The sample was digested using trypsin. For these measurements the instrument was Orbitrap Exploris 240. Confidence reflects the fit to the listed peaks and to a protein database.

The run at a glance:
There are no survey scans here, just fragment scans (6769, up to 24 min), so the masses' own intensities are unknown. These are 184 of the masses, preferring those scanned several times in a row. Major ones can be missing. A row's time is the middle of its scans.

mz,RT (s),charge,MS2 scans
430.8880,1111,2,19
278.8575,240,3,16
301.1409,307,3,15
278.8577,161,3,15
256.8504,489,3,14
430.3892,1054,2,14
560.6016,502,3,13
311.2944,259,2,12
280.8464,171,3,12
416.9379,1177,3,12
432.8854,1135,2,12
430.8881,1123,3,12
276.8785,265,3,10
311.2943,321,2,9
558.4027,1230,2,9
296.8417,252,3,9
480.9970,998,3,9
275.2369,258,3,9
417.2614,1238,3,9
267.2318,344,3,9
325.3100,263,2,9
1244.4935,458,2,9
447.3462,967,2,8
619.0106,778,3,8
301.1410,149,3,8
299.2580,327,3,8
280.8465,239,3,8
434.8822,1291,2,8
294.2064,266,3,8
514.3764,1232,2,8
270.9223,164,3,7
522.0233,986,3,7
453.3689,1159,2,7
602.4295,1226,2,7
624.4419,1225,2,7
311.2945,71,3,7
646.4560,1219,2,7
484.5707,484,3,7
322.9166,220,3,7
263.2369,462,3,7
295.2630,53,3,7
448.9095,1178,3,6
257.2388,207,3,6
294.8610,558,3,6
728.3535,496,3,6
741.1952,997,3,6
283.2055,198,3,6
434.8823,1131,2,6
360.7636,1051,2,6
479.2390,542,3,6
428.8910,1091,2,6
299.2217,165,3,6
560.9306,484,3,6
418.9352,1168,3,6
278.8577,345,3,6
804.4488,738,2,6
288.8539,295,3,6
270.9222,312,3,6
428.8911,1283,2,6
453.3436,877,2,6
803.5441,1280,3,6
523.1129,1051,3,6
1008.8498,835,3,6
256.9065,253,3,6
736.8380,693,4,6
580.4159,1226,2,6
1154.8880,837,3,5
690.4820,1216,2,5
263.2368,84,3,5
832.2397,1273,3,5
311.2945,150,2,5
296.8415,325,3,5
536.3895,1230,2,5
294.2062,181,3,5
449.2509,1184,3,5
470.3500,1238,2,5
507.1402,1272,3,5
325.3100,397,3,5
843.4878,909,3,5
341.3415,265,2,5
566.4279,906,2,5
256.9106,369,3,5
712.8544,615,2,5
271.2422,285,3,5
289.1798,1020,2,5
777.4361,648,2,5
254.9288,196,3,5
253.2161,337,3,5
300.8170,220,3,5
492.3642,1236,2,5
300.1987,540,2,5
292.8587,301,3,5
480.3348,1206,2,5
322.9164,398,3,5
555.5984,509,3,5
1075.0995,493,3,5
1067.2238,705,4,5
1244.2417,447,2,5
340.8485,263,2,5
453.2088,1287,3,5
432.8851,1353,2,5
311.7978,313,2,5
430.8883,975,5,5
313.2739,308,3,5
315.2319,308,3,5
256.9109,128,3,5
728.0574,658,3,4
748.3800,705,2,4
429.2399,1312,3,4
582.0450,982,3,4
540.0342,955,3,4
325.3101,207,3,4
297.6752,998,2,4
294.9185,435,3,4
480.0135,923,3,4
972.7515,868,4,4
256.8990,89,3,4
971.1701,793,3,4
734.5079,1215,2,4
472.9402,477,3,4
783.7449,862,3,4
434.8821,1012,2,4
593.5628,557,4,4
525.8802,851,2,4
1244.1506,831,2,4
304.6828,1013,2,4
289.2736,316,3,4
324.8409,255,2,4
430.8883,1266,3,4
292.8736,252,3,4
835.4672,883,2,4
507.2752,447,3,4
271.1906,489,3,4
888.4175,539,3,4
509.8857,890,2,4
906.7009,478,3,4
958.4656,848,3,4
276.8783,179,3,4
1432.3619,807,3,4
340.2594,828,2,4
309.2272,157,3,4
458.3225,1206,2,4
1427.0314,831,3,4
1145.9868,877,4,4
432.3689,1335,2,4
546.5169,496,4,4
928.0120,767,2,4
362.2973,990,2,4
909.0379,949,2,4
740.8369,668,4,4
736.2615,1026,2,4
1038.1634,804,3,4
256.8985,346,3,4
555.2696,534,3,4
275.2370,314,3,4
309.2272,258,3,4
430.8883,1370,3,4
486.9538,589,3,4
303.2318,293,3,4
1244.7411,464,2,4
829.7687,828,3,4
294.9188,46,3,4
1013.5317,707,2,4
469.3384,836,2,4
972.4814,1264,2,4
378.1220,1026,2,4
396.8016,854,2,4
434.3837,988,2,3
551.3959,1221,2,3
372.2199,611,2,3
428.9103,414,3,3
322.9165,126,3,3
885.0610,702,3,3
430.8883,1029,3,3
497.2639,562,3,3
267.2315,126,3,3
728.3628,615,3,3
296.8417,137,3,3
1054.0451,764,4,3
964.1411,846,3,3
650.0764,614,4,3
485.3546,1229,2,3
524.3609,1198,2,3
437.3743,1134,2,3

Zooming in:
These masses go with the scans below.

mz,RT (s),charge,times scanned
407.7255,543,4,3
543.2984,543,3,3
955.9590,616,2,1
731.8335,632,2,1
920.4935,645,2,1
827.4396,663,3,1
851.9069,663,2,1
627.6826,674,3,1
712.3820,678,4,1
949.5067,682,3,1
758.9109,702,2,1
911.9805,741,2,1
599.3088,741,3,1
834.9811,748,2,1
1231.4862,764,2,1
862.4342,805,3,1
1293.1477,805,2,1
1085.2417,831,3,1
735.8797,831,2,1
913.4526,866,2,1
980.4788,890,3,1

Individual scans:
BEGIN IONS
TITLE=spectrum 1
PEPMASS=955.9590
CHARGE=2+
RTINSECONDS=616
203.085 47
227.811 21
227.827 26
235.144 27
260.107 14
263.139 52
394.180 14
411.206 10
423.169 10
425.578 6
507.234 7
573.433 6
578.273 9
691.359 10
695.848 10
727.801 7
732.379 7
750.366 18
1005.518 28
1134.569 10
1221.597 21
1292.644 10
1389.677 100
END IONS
Interpreted peaks:
y5 507.234
y6 578.273
y7 691.359
y11 1005.518
y12 1134.569
y13 1221.597
y14 1292.644
y15 1389.677
b2 263.139
b3 394.180
y16-H2O(2+) 750.366
a2 235.144
int MQ 260.107
int YMQ 423.169
Call: VYMQPASEGTGVIAGGSMR (fairly confident, 90%) / VYMQPASEGTGVIAGGAM[Oxidation]R (doubtful, 10%)
More than one sequence is compatible with the scan.

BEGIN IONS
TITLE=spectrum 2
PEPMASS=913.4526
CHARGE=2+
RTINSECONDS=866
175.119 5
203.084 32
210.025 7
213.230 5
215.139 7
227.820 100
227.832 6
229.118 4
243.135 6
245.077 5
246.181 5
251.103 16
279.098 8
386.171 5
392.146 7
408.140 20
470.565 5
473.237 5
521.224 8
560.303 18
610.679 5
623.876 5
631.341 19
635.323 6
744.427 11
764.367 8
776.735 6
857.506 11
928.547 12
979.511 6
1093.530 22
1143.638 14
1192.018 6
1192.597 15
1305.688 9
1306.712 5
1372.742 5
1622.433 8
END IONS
Interpreted peaks:
y1 175.119
y5 635.323
y6 764.367
y9 1093.530
y10 1192.597
y11 1305.688
b2 279.098
b3 408.140
b4 521.224
a2 251.103
Call: DYELLVDTLEQQFGR (confident, 99%)

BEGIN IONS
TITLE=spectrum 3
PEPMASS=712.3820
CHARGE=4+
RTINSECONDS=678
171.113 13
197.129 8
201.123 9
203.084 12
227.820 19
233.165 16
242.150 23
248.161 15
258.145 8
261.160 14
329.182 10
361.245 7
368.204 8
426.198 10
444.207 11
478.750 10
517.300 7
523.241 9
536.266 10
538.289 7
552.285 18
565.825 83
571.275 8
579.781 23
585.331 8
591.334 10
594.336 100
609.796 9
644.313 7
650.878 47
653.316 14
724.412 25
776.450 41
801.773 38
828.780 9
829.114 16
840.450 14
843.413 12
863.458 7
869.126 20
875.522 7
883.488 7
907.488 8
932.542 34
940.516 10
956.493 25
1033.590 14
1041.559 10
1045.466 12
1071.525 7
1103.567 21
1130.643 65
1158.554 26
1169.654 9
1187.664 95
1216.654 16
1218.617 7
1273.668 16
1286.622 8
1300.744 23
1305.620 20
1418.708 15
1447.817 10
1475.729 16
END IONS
Interpreted peaks:
y2 248.161
y3 361.245
y5 591.334
y7 776.450
y8 875.522
y9 932.542
y10 1033.590
y10(2+) 517.300
y11 1130.643
y11(2+) 565.825
y12 1187.664
y12(2+) 594.336
y13 1300.744
y13(2+) 650.878
y14 1447.817
y14(2+) 724.412
y23(3+) 801.773
y25(3+) 869.126
b3 242.150
b4 329.182
b5 444.207
b13 1286.622
y12-H2O 1169.654
y12-H2O(2+) 585.331
b5-H2O 426.198
int GL 171.113
int LS 201.123
int FL-CO 233.165
int GLS 258.145
int FL 261.160
int PNR 368.204
int PNRPS 552.285
Call: AGLSDPNRPSGSFLFLGPTGVGKTELTK (confident, 99%)

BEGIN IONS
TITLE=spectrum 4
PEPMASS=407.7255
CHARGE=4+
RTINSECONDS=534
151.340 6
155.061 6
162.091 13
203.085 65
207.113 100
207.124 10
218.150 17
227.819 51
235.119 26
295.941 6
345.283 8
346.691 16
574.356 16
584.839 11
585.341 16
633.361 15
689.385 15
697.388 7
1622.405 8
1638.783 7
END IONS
Interpreted peaks:
y2 218.150
y6 574.356
y7 689.385
y11(2+) 584.839
y12(2+) 633.361
y14(2+) 697.388
a2 207.113
int PH-CO 207.124
int PH 235.119
Call: SFGAPHITKDGVTVAK (fairly confident, 90%)

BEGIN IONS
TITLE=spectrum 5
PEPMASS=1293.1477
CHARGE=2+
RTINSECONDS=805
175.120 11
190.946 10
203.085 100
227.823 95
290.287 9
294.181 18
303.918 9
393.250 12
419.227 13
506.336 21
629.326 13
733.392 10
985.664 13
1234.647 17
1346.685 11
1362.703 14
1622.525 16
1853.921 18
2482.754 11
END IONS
Interpreted peaks:
y2 294.181
y3 393.250
y4 506.336
y11 1234.647
y12 1362.703
b4 419.227
b7 733.392
Call: ALYASNLFDDIQASNQDNVLVFK (fairly confident, 90%)

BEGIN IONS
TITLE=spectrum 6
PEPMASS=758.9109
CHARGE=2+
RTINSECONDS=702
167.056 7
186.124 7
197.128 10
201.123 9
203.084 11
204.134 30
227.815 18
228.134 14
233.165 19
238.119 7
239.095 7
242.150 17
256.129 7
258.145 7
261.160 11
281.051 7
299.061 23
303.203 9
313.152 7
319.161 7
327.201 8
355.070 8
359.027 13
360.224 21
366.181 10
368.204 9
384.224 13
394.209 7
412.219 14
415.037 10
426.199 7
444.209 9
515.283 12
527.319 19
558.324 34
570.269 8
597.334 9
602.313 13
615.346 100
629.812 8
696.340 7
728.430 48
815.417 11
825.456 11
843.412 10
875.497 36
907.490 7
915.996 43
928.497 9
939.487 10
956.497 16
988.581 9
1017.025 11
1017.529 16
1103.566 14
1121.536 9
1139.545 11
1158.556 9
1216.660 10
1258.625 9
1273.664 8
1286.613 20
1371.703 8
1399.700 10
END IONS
Interpreted peaks:
y5 527.319
y8 825.456
y9 939.487
b3 366.181
Call: AFFLVNPSNPPSVK (fairly confident, 90%)
Probable second peptide in the scan: AGLSDPNRPSGSFLFLGPTGVGK (3+, m/z 758.73): y2 204.134, b3 242.150, y3 303.203, y4 360.224, b5 444.209, y6 558.324, y7 615.346, y8 728.430, y9 875.497, y10 988.581, b12 1139.545, b13 1286.613, b14 1399.700

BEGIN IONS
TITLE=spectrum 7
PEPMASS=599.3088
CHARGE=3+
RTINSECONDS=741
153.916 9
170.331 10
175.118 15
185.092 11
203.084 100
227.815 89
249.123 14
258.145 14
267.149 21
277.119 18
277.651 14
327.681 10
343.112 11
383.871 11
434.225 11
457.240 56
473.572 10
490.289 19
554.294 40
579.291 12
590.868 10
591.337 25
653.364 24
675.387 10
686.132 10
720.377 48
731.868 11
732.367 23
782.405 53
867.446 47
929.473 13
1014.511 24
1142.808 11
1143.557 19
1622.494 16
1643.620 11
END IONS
Interpreted peaks:
y4 490.289
y5 591.337
y6 720.377
y7 867.446
y7(2+) 434.225
y8 1014.511
y9 1143.557
b4 457.240
b5 554.294
b5(2+) 277.651
b6 653.364
b7 782.405
b8 929.473
y2-H2O 258.145
int EF-CO 249.123
int EF 277.119
Call: NKVDPVEFFETTLEK (confident, 99%)

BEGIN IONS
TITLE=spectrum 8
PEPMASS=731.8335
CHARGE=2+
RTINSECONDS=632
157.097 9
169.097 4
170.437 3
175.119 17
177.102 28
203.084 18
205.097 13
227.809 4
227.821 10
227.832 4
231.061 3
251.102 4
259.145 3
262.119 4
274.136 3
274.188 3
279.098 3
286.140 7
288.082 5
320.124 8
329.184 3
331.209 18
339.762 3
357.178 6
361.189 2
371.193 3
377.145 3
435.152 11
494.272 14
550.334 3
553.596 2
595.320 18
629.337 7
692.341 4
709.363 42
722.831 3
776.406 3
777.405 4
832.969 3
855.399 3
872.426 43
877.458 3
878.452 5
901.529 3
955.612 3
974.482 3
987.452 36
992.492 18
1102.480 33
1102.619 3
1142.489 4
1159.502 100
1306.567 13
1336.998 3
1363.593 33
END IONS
Interpreted peaks:
y1 175.119
y2 274.188
y3 331.209
y4 494.272
y5 595.320
y6 709.363
y7 872.426
y8 987.452
y9 1102.480
y10 1159.502
y11 1306.567
y12 1363.593
b2 157.097
b4 361.189
y6-NH3 692.341
y7-NH3 855.399
precursor-H2O(2+) 722.831
int GF-CO 177.102
int GF 205.097
int DD 231.061
int DY-CO 251.102
int GFG 262.119
int DY 279.098
int GDD 288.082
int FGD 320.124
int GFGD 377.145
int FGDD 435.152
Call: VGFGDDYNTYGVR (confident, 99%)
Probable second peptide in the scan: VADALNTFPNATAR (2+, m/z 730.88): b3 286.140, b4 357.178, y6 629.337, y7 776.406, y8 877.458

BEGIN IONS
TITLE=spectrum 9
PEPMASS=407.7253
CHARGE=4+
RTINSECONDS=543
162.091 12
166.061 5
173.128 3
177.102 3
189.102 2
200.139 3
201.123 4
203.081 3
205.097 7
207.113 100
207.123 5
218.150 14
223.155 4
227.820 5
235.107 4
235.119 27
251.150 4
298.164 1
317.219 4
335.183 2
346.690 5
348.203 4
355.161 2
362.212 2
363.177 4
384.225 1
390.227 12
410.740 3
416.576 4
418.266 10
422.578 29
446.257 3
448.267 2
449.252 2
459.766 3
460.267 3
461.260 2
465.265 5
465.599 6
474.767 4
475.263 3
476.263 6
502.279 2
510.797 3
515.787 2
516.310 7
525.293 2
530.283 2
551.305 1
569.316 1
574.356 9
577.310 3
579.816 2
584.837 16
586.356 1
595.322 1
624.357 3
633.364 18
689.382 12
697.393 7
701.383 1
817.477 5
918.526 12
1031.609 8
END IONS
The same precursor as scan 4 and at about the same time. Shared peaks include scan 4's y2, y6, y7, y11(2+), y12(2+) and y14(2+).
Interpreted peaks:
y2 218.150
y3 317.219
y4 418.266
y6 574.356
y7 689.382
y8 817.477
y9 918.526
y9(2+) 459.766
y10 1031.609
y10(2+) 516.310
y11(2+) 584.837
y11(3+) 390.227
y12(2+) 633.364
y12(3+) 422.578
y13(3+) 446.257
y14(2+) 697.393
y14(3+) 465.265
b2 235.107
y2-H2O 200.139
y2-NH3 201.123
y12-H2O(2+) 624.357
a2 207.113
int FG-CO 177.102
int FG 205.097
int PH-CO 207.123
int HI-CO 223.155
int PH 235.119
int HI 251.150
int PHI 348.203
int GAPH 363.177
int PHIT 449.252
y9(2+)+i 460.267
y14(3+)+i 465.599
Call: SFGAPHITKDGVTVAK (confident, 99%)

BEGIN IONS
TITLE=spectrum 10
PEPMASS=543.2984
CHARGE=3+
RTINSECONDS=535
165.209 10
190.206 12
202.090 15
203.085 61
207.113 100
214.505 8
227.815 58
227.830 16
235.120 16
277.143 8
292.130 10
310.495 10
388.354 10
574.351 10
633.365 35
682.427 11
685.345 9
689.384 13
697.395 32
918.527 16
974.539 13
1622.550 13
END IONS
Same neutral mass as scan 4, in a different charge state and at about the same time. The peaks in common include that scan's y6, y7, y12(2+) and y14(2+).
Interpreted peaks:
y6 574.351
y7 689.384
y9 918.527
y12(2+) 633.365
y14(2+) 697.395
b3 292.130
a2 207.113
int PH 235.120
Call: SFGAPHITKDGVTVAK (fairly confident, 90%)

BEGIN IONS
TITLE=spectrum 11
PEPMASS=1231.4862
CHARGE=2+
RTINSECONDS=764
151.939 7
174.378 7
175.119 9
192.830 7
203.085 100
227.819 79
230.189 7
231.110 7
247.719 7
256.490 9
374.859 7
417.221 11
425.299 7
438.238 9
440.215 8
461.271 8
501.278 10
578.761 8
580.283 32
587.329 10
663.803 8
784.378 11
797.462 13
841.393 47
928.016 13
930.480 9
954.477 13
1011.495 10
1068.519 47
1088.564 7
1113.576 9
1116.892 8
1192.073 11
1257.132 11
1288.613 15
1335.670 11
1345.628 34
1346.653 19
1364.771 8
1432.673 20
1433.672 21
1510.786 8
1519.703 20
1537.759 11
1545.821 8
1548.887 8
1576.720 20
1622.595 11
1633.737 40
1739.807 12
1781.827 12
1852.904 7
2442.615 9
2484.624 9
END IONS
Interpreted peaks: nothing assigned
Call: unidentified

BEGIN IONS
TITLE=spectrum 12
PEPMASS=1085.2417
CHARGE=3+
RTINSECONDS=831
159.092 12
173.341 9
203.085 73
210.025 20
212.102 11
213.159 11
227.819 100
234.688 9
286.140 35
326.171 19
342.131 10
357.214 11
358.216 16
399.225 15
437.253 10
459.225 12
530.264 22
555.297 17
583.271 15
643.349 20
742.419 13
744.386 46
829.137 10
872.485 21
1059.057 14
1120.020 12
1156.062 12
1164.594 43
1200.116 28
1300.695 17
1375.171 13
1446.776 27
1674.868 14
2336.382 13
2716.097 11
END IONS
Interpreted peaks:
y7 744.386
y8 872.485
y13 1446.776
y15 1674.868
y21(2+) 1164.594
y22(2+) 1200.116
b3 286.140
b7 742.419
int PDE 342.131
int IMI 358.216
int ADVI 399.225
int DVIM 459.225
int PDEIQ 583.271
Call: VADVIMILAPDEIQADIFNAEIKPNLSEGK (fairly confident, 90%)

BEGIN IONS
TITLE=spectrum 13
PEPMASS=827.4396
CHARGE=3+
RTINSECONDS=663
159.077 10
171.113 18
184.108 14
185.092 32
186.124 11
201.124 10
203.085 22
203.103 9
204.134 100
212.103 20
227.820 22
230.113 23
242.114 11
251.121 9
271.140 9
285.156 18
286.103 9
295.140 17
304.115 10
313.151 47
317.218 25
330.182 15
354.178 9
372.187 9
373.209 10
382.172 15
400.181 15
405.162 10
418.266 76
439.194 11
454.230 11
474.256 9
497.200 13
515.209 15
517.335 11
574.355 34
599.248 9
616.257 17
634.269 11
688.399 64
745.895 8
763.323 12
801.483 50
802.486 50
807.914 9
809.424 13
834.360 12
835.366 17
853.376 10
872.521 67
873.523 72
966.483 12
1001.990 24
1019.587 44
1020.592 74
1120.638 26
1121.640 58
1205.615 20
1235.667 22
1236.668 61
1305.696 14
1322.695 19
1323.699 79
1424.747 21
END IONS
Interpreted peaks:
y2 204.134
y4 454.230
y11 1205.615
b2 171.113
y2-H2O 186.124
Call: AVESYLITNGVKPNQLEAVSYGK (tentative, 60%) / anything else (tentative, 40%)
Probable second peptide in the scan: AGTTSDTFAINGVTIGK (2+, m/z 826.93): b3 230.113, y3 317.218, y4 418.266, y5 517.335, y6 574.355, b7 634.269, y7 688.399, y8 801.483, y9 872.521, y10 1019.587, y11 1120.638, y12 1235.667, y13 1322.695

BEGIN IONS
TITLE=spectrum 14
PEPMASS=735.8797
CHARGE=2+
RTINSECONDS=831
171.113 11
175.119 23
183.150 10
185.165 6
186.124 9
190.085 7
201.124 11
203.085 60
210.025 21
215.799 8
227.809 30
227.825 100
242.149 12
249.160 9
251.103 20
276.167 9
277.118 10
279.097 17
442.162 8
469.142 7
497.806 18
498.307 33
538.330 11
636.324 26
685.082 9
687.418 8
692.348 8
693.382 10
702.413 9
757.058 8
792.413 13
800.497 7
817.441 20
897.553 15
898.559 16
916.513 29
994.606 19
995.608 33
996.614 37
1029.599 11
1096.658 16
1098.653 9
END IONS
Interpreted peaks:
y1 175.119
y2 276.167
y6 702.413
y7 817.441
y8 916.513
y9 1029.599
b2 279.097
b3 442.162
a2 251.103
Call: DYYLVDILAETR (confident, 99%)

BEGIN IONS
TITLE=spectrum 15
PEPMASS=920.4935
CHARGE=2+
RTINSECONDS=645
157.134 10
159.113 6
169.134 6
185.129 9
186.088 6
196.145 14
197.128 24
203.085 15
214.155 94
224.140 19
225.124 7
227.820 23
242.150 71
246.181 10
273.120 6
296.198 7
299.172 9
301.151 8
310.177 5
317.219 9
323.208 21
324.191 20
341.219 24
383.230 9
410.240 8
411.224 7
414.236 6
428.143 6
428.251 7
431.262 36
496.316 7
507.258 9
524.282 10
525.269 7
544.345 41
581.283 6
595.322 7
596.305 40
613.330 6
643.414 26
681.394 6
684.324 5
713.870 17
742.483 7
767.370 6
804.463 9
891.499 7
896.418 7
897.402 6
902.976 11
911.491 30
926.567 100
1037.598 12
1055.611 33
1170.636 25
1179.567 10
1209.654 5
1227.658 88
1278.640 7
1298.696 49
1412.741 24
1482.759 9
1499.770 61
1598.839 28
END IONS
Interpreted peaks:
y2 246.181
y3 317.219
y4 431.262
y5 544.345
y6 643.414
y7 742.483
y9 926.567
y10 1055.611
y11 1170.636
y12 1227.658
y13 1298.696
y14 1412.741
y15 1499.770
y16 1598.839
b2 242.150
b3 341.219
b4 428.251
b6 613.330
y4-NH3 414.236
y10-H2O 1037.598
y12-H2O 1209.654
b2-H2O 224.140
b2-NH3 225.124
b3-H2O 323.208
b3-NH3 324.191
b4-H2O 410.240
b4-NH3 411.224
b5-H2O 524.282
b5-NH3 525.269
b6-H2O 595.322
b6-NH3 596.305
b8-H2O 767.370
b9-H2O 896.418
b9-NH3 897.402
b12-H2O 1179.567
b13-H2O 1278.640
a2 214.155
precursor-H2O(2+) 911.491
int NA 186.088
int SNA 273.120
int INA 299.172
int VSN 301.151
int PSVV 383.230
int PSVVI 496.316
Call: QIVSNAGDEPSVVINAVK (confident, 99%)

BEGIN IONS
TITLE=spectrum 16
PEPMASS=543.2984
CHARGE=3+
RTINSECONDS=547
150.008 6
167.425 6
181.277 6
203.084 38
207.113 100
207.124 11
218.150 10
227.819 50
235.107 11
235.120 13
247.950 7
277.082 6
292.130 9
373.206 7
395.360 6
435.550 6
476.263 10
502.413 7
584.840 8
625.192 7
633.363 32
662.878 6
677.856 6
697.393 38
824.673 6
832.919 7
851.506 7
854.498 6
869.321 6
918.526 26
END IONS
The same precursor as scan 10 and at about the same time. Shared peaks include that scan's b3, y9, y12(2+) and y14(2+).
Interpreted peaks:
y2 218.150
y9 918.526
y11(2+) 584.840
y12(2+) 633.363
y14(2+) 697.393
b2 235.107
b3 292.130
a2 207.113
int PH-CO 207.124
int PH 235.120
Call: SFGAPHITKDGVTVAK (fairly confident, 90%)

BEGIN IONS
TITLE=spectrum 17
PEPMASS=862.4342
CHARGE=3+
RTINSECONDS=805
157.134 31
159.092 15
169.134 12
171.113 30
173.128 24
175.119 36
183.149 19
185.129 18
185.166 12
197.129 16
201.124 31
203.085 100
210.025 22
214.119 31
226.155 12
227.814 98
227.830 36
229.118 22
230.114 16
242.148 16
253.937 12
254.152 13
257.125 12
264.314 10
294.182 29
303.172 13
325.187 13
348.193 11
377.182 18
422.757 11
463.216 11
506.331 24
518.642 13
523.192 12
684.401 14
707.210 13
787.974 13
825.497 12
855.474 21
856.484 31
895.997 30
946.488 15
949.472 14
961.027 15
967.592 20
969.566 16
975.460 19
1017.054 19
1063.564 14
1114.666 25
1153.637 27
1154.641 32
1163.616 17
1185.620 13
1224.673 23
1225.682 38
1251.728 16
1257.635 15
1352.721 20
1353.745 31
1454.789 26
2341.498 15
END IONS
Interpreted peaks:
y2 294.182
y3(2+) 197.129
y4 506.331
y10 1163.616
y22(2+) 1257.635
b2 185.129
b3 348.193
a2 157.134
Call: ALYASNLFDDIQASNQDNVLVFK (fairly confident, 90%)

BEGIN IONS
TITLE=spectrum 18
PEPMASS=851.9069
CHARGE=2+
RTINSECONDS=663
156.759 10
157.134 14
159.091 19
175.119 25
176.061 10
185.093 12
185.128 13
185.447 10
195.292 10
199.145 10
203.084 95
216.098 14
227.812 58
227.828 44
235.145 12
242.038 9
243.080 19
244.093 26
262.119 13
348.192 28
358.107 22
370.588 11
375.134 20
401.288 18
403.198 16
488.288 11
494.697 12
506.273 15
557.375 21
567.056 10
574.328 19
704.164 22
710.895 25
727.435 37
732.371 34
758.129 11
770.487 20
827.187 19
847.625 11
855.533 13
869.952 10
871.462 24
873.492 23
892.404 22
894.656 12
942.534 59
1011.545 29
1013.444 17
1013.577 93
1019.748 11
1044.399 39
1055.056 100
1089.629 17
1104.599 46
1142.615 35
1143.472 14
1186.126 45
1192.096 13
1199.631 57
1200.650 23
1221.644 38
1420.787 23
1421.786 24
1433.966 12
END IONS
Interpreted peaks:
y1 175.119
y3 401.288
y5 557.375
y7 770.487
y9 942.534
y10 1013.577
y11 1142.615
y12 1199.631
b2-H2O 243.080
b3-H2O 358.107
int AGD 244.093
int MDQ 375.134
Call: EMDQGEAGDNVGVLLR (confident, 99%)

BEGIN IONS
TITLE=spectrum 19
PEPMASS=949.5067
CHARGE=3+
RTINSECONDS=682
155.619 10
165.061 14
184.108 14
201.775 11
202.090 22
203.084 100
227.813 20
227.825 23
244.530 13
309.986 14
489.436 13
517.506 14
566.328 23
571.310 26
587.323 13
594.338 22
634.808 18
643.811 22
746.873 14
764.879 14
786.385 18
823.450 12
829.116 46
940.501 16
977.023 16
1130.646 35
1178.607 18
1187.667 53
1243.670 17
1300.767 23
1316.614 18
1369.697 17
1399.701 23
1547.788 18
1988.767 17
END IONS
Same neutral mass as scan 3, in a different charge state and at about the same time. The peaks in common include scan 3's y11, y12 and y12(2+).
Interpreted peaks:
y11 1130.646
y12 1187.667
y12(2+) 594.338
b13(2+) 643.811
b14 1399.701
b13-H2O(2+) 634.808
b15-H2O(2+) 764.879
Call: AGLSDPNRPSGSFLFLGPTGVGKTELTK (tentative, 60%) / anything else (tentative, 40%)

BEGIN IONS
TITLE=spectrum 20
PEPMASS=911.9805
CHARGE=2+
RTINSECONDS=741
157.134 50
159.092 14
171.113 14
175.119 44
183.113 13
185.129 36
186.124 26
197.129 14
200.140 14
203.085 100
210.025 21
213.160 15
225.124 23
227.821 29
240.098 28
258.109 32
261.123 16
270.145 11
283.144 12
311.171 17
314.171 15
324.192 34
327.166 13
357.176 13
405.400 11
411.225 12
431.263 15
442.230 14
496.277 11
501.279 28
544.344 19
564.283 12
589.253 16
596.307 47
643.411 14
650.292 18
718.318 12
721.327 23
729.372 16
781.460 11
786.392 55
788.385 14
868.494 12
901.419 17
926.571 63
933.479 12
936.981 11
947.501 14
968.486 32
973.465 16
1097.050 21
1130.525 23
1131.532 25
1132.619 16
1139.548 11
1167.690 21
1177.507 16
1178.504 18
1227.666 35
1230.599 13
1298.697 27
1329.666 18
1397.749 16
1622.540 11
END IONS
Against scan 15, the neutral mass is about 17.03 Da lighter. Shared peaks include that scan's y4, y5, y6, y9, y12 and y13. Moved by the same mass: that scan's b2 to 225.124, b3 to 324.192, b4 to 411.225, b6 to 596.307.
Interpreted peaks:
y4 431.263
y5 544.344
y6 643.411
y9 926.571
y12 1227.666
y13 1298.697
b2 225.124
b3 324.192
b4 411.225
b6 596.307
a2 197.129
Call: [Gln->pyro-Glu]-QIVSNAGDEPSVVINAVK (confident, 99%)
Probable second peptide in the scan: AIEQVGSISANSDETVGKLIAQAM[Oxidation]ER (3+, m/z 911.79): y1 175.119, b2 185.129, b3 314.171, b4 442.230, y5 650.292, y6 721.327, y8 947.501, y10 1132.619

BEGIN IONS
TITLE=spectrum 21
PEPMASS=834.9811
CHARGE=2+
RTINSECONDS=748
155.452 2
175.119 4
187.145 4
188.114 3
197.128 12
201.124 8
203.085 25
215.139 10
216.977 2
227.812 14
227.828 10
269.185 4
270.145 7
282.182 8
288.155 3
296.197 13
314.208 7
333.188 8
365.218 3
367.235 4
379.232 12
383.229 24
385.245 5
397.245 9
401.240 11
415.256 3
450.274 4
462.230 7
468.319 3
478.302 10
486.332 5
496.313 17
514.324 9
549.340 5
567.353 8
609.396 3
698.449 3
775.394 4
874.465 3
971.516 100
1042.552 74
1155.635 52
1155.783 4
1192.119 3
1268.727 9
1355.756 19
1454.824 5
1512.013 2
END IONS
Interpreted peaks:
y1 175.119
y3 333.188
y4 462.230
y7 775.394
y8 874.465
y9 971.516
y10 1042.552
y11 1155.635
y12 1268.727
y13 1355.756
y14 1454.824
b2 215.139
b3 314.208
b4 401.240
b5 514.324
b7 698.449
b2-H2O 197.128
b3-H2O 296.197
b4-H2O 383.229
b5-H2O 496.313
b6-H2O 609.396
a2 187.145
a5 486.332
int TV 201.124
int TVS-H2O 270.145
int IAP 282.182
int TVS 288.155
int SLIA 385.245
Call: ITVSLIAPVALEEGTR (confident, 99%)

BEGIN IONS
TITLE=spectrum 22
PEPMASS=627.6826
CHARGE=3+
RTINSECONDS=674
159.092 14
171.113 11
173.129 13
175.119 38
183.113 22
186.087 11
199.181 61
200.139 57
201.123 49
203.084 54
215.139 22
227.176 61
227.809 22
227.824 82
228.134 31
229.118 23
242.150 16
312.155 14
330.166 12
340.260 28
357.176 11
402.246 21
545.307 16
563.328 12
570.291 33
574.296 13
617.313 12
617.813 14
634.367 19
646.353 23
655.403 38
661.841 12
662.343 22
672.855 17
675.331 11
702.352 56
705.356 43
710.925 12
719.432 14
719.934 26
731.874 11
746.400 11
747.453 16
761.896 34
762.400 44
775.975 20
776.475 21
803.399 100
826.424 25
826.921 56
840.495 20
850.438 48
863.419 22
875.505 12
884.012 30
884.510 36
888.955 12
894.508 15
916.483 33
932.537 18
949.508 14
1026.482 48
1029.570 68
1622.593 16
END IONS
Interpreted peaks:
y1 175.119
y5 545.307
y6 646.353
y8 850.438
y9 949.508
b3 242.150
b6 563.328
b7 634.367
b8 747.453
b10 932.537
Call: AGIIHAAIGQVGFTAEAVR (fairly confident, 90%)
Probable second peptide in the scan: IILITGAGDGIGR (2+, m/z 628.37): b2 227.176, b3 340.260, y4 402.246, y6 574.296, y8 702.352, y9 803.399, y10 916.483, y11 1029.570

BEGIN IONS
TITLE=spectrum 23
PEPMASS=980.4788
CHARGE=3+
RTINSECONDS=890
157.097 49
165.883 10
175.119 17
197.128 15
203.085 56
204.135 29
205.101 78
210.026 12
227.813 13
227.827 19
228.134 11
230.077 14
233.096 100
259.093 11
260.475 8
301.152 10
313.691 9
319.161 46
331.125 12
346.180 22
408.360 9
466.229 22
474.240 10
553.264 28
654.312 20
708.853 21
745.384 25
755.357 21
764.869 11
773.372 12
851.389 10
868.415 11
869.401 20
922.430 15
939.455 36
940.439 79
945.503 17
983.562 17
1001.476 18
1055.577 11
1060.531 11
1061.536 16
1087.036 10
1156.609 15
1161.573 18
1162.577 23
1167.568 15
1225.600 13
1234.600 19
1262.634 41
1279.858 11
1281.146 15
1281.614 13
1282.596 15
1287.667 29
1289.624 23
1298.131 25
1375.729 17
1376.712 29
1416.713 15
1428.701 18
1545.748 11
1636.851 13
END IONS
Interpreted peaks:
y2 204.135
y8 868.415
y9 939.455
y12 1281.614
b2 233.096
b3 346.180
b4 474.240
b10 1156.609
b11 1287.667
b12 1416.713
b12(2+) 708.853
b13 1545.748
y3-NH3 301.152
y8-NH3 851.389
y9-NH3 922.430
y17-NH3(2+) 940.439
b13-NH3(2+) 764.869
a2 205.101
Call: TMLQADINRLMEELDNIANTTSFNGK (fairly confident, 90%)
Probable second peptide in the scan: GLGVVGLDTGLPVINGVLTTDSIEQAIER (3+, m/z 979.54): y1 175.119, b3 228.134, y6 745.384, y8 945.503, y9 1060.531, y10 1161.573

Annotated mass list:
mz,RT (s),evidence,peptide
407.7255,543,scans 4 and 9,SFGAPHITKDGVTVAK
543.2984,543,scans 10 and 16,SFGAPHITKDGVTVAK
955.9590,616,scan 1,VYMQPASEGTGVIAGGSMR
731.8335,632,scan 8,VGFGDDYNTYGVR
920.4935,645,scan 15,QIVSNAGDEPSVVINAVK
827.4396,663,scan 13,AVESYLITNGVKPNQLEAVSYGK (uncertain)
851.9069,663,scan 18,EMDQGEAGDNVGVLLR
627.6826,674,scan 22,AGIIHAAIGQVGFTAEAVR
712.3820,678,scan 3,AGLSDPNRPSGSFLFLGPTGVGKTELTK
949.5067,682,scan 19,AGLSDPNRPSGSFLFLGPTGVGKTELTK (uncertain)
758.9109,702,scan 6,AFFLVNPSNPPSVK
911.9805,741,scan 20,[Gln->pyro-Glu]-QIVSNAGDEPSVVINAVK
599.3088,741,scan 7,NKVDPVEFFETTLEK
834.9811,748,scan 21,ITVSLIAPVALEEGTR
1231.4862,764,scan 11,unassigned
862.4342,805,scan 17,ALYASNLFDDIQASNQDNVLVFK
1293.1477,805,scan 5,ALYASNLFDDIQASNQDNVLVFK
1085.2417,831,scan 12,VADVIMILAPDEIQADIFNAEIKPNLSEGK
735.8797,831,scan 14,DYYLVDILAETR
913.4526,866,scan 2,DYELLVDTLEQQFGR
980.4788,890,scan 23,TMLQADINRLMEELDNIANTTSFNGK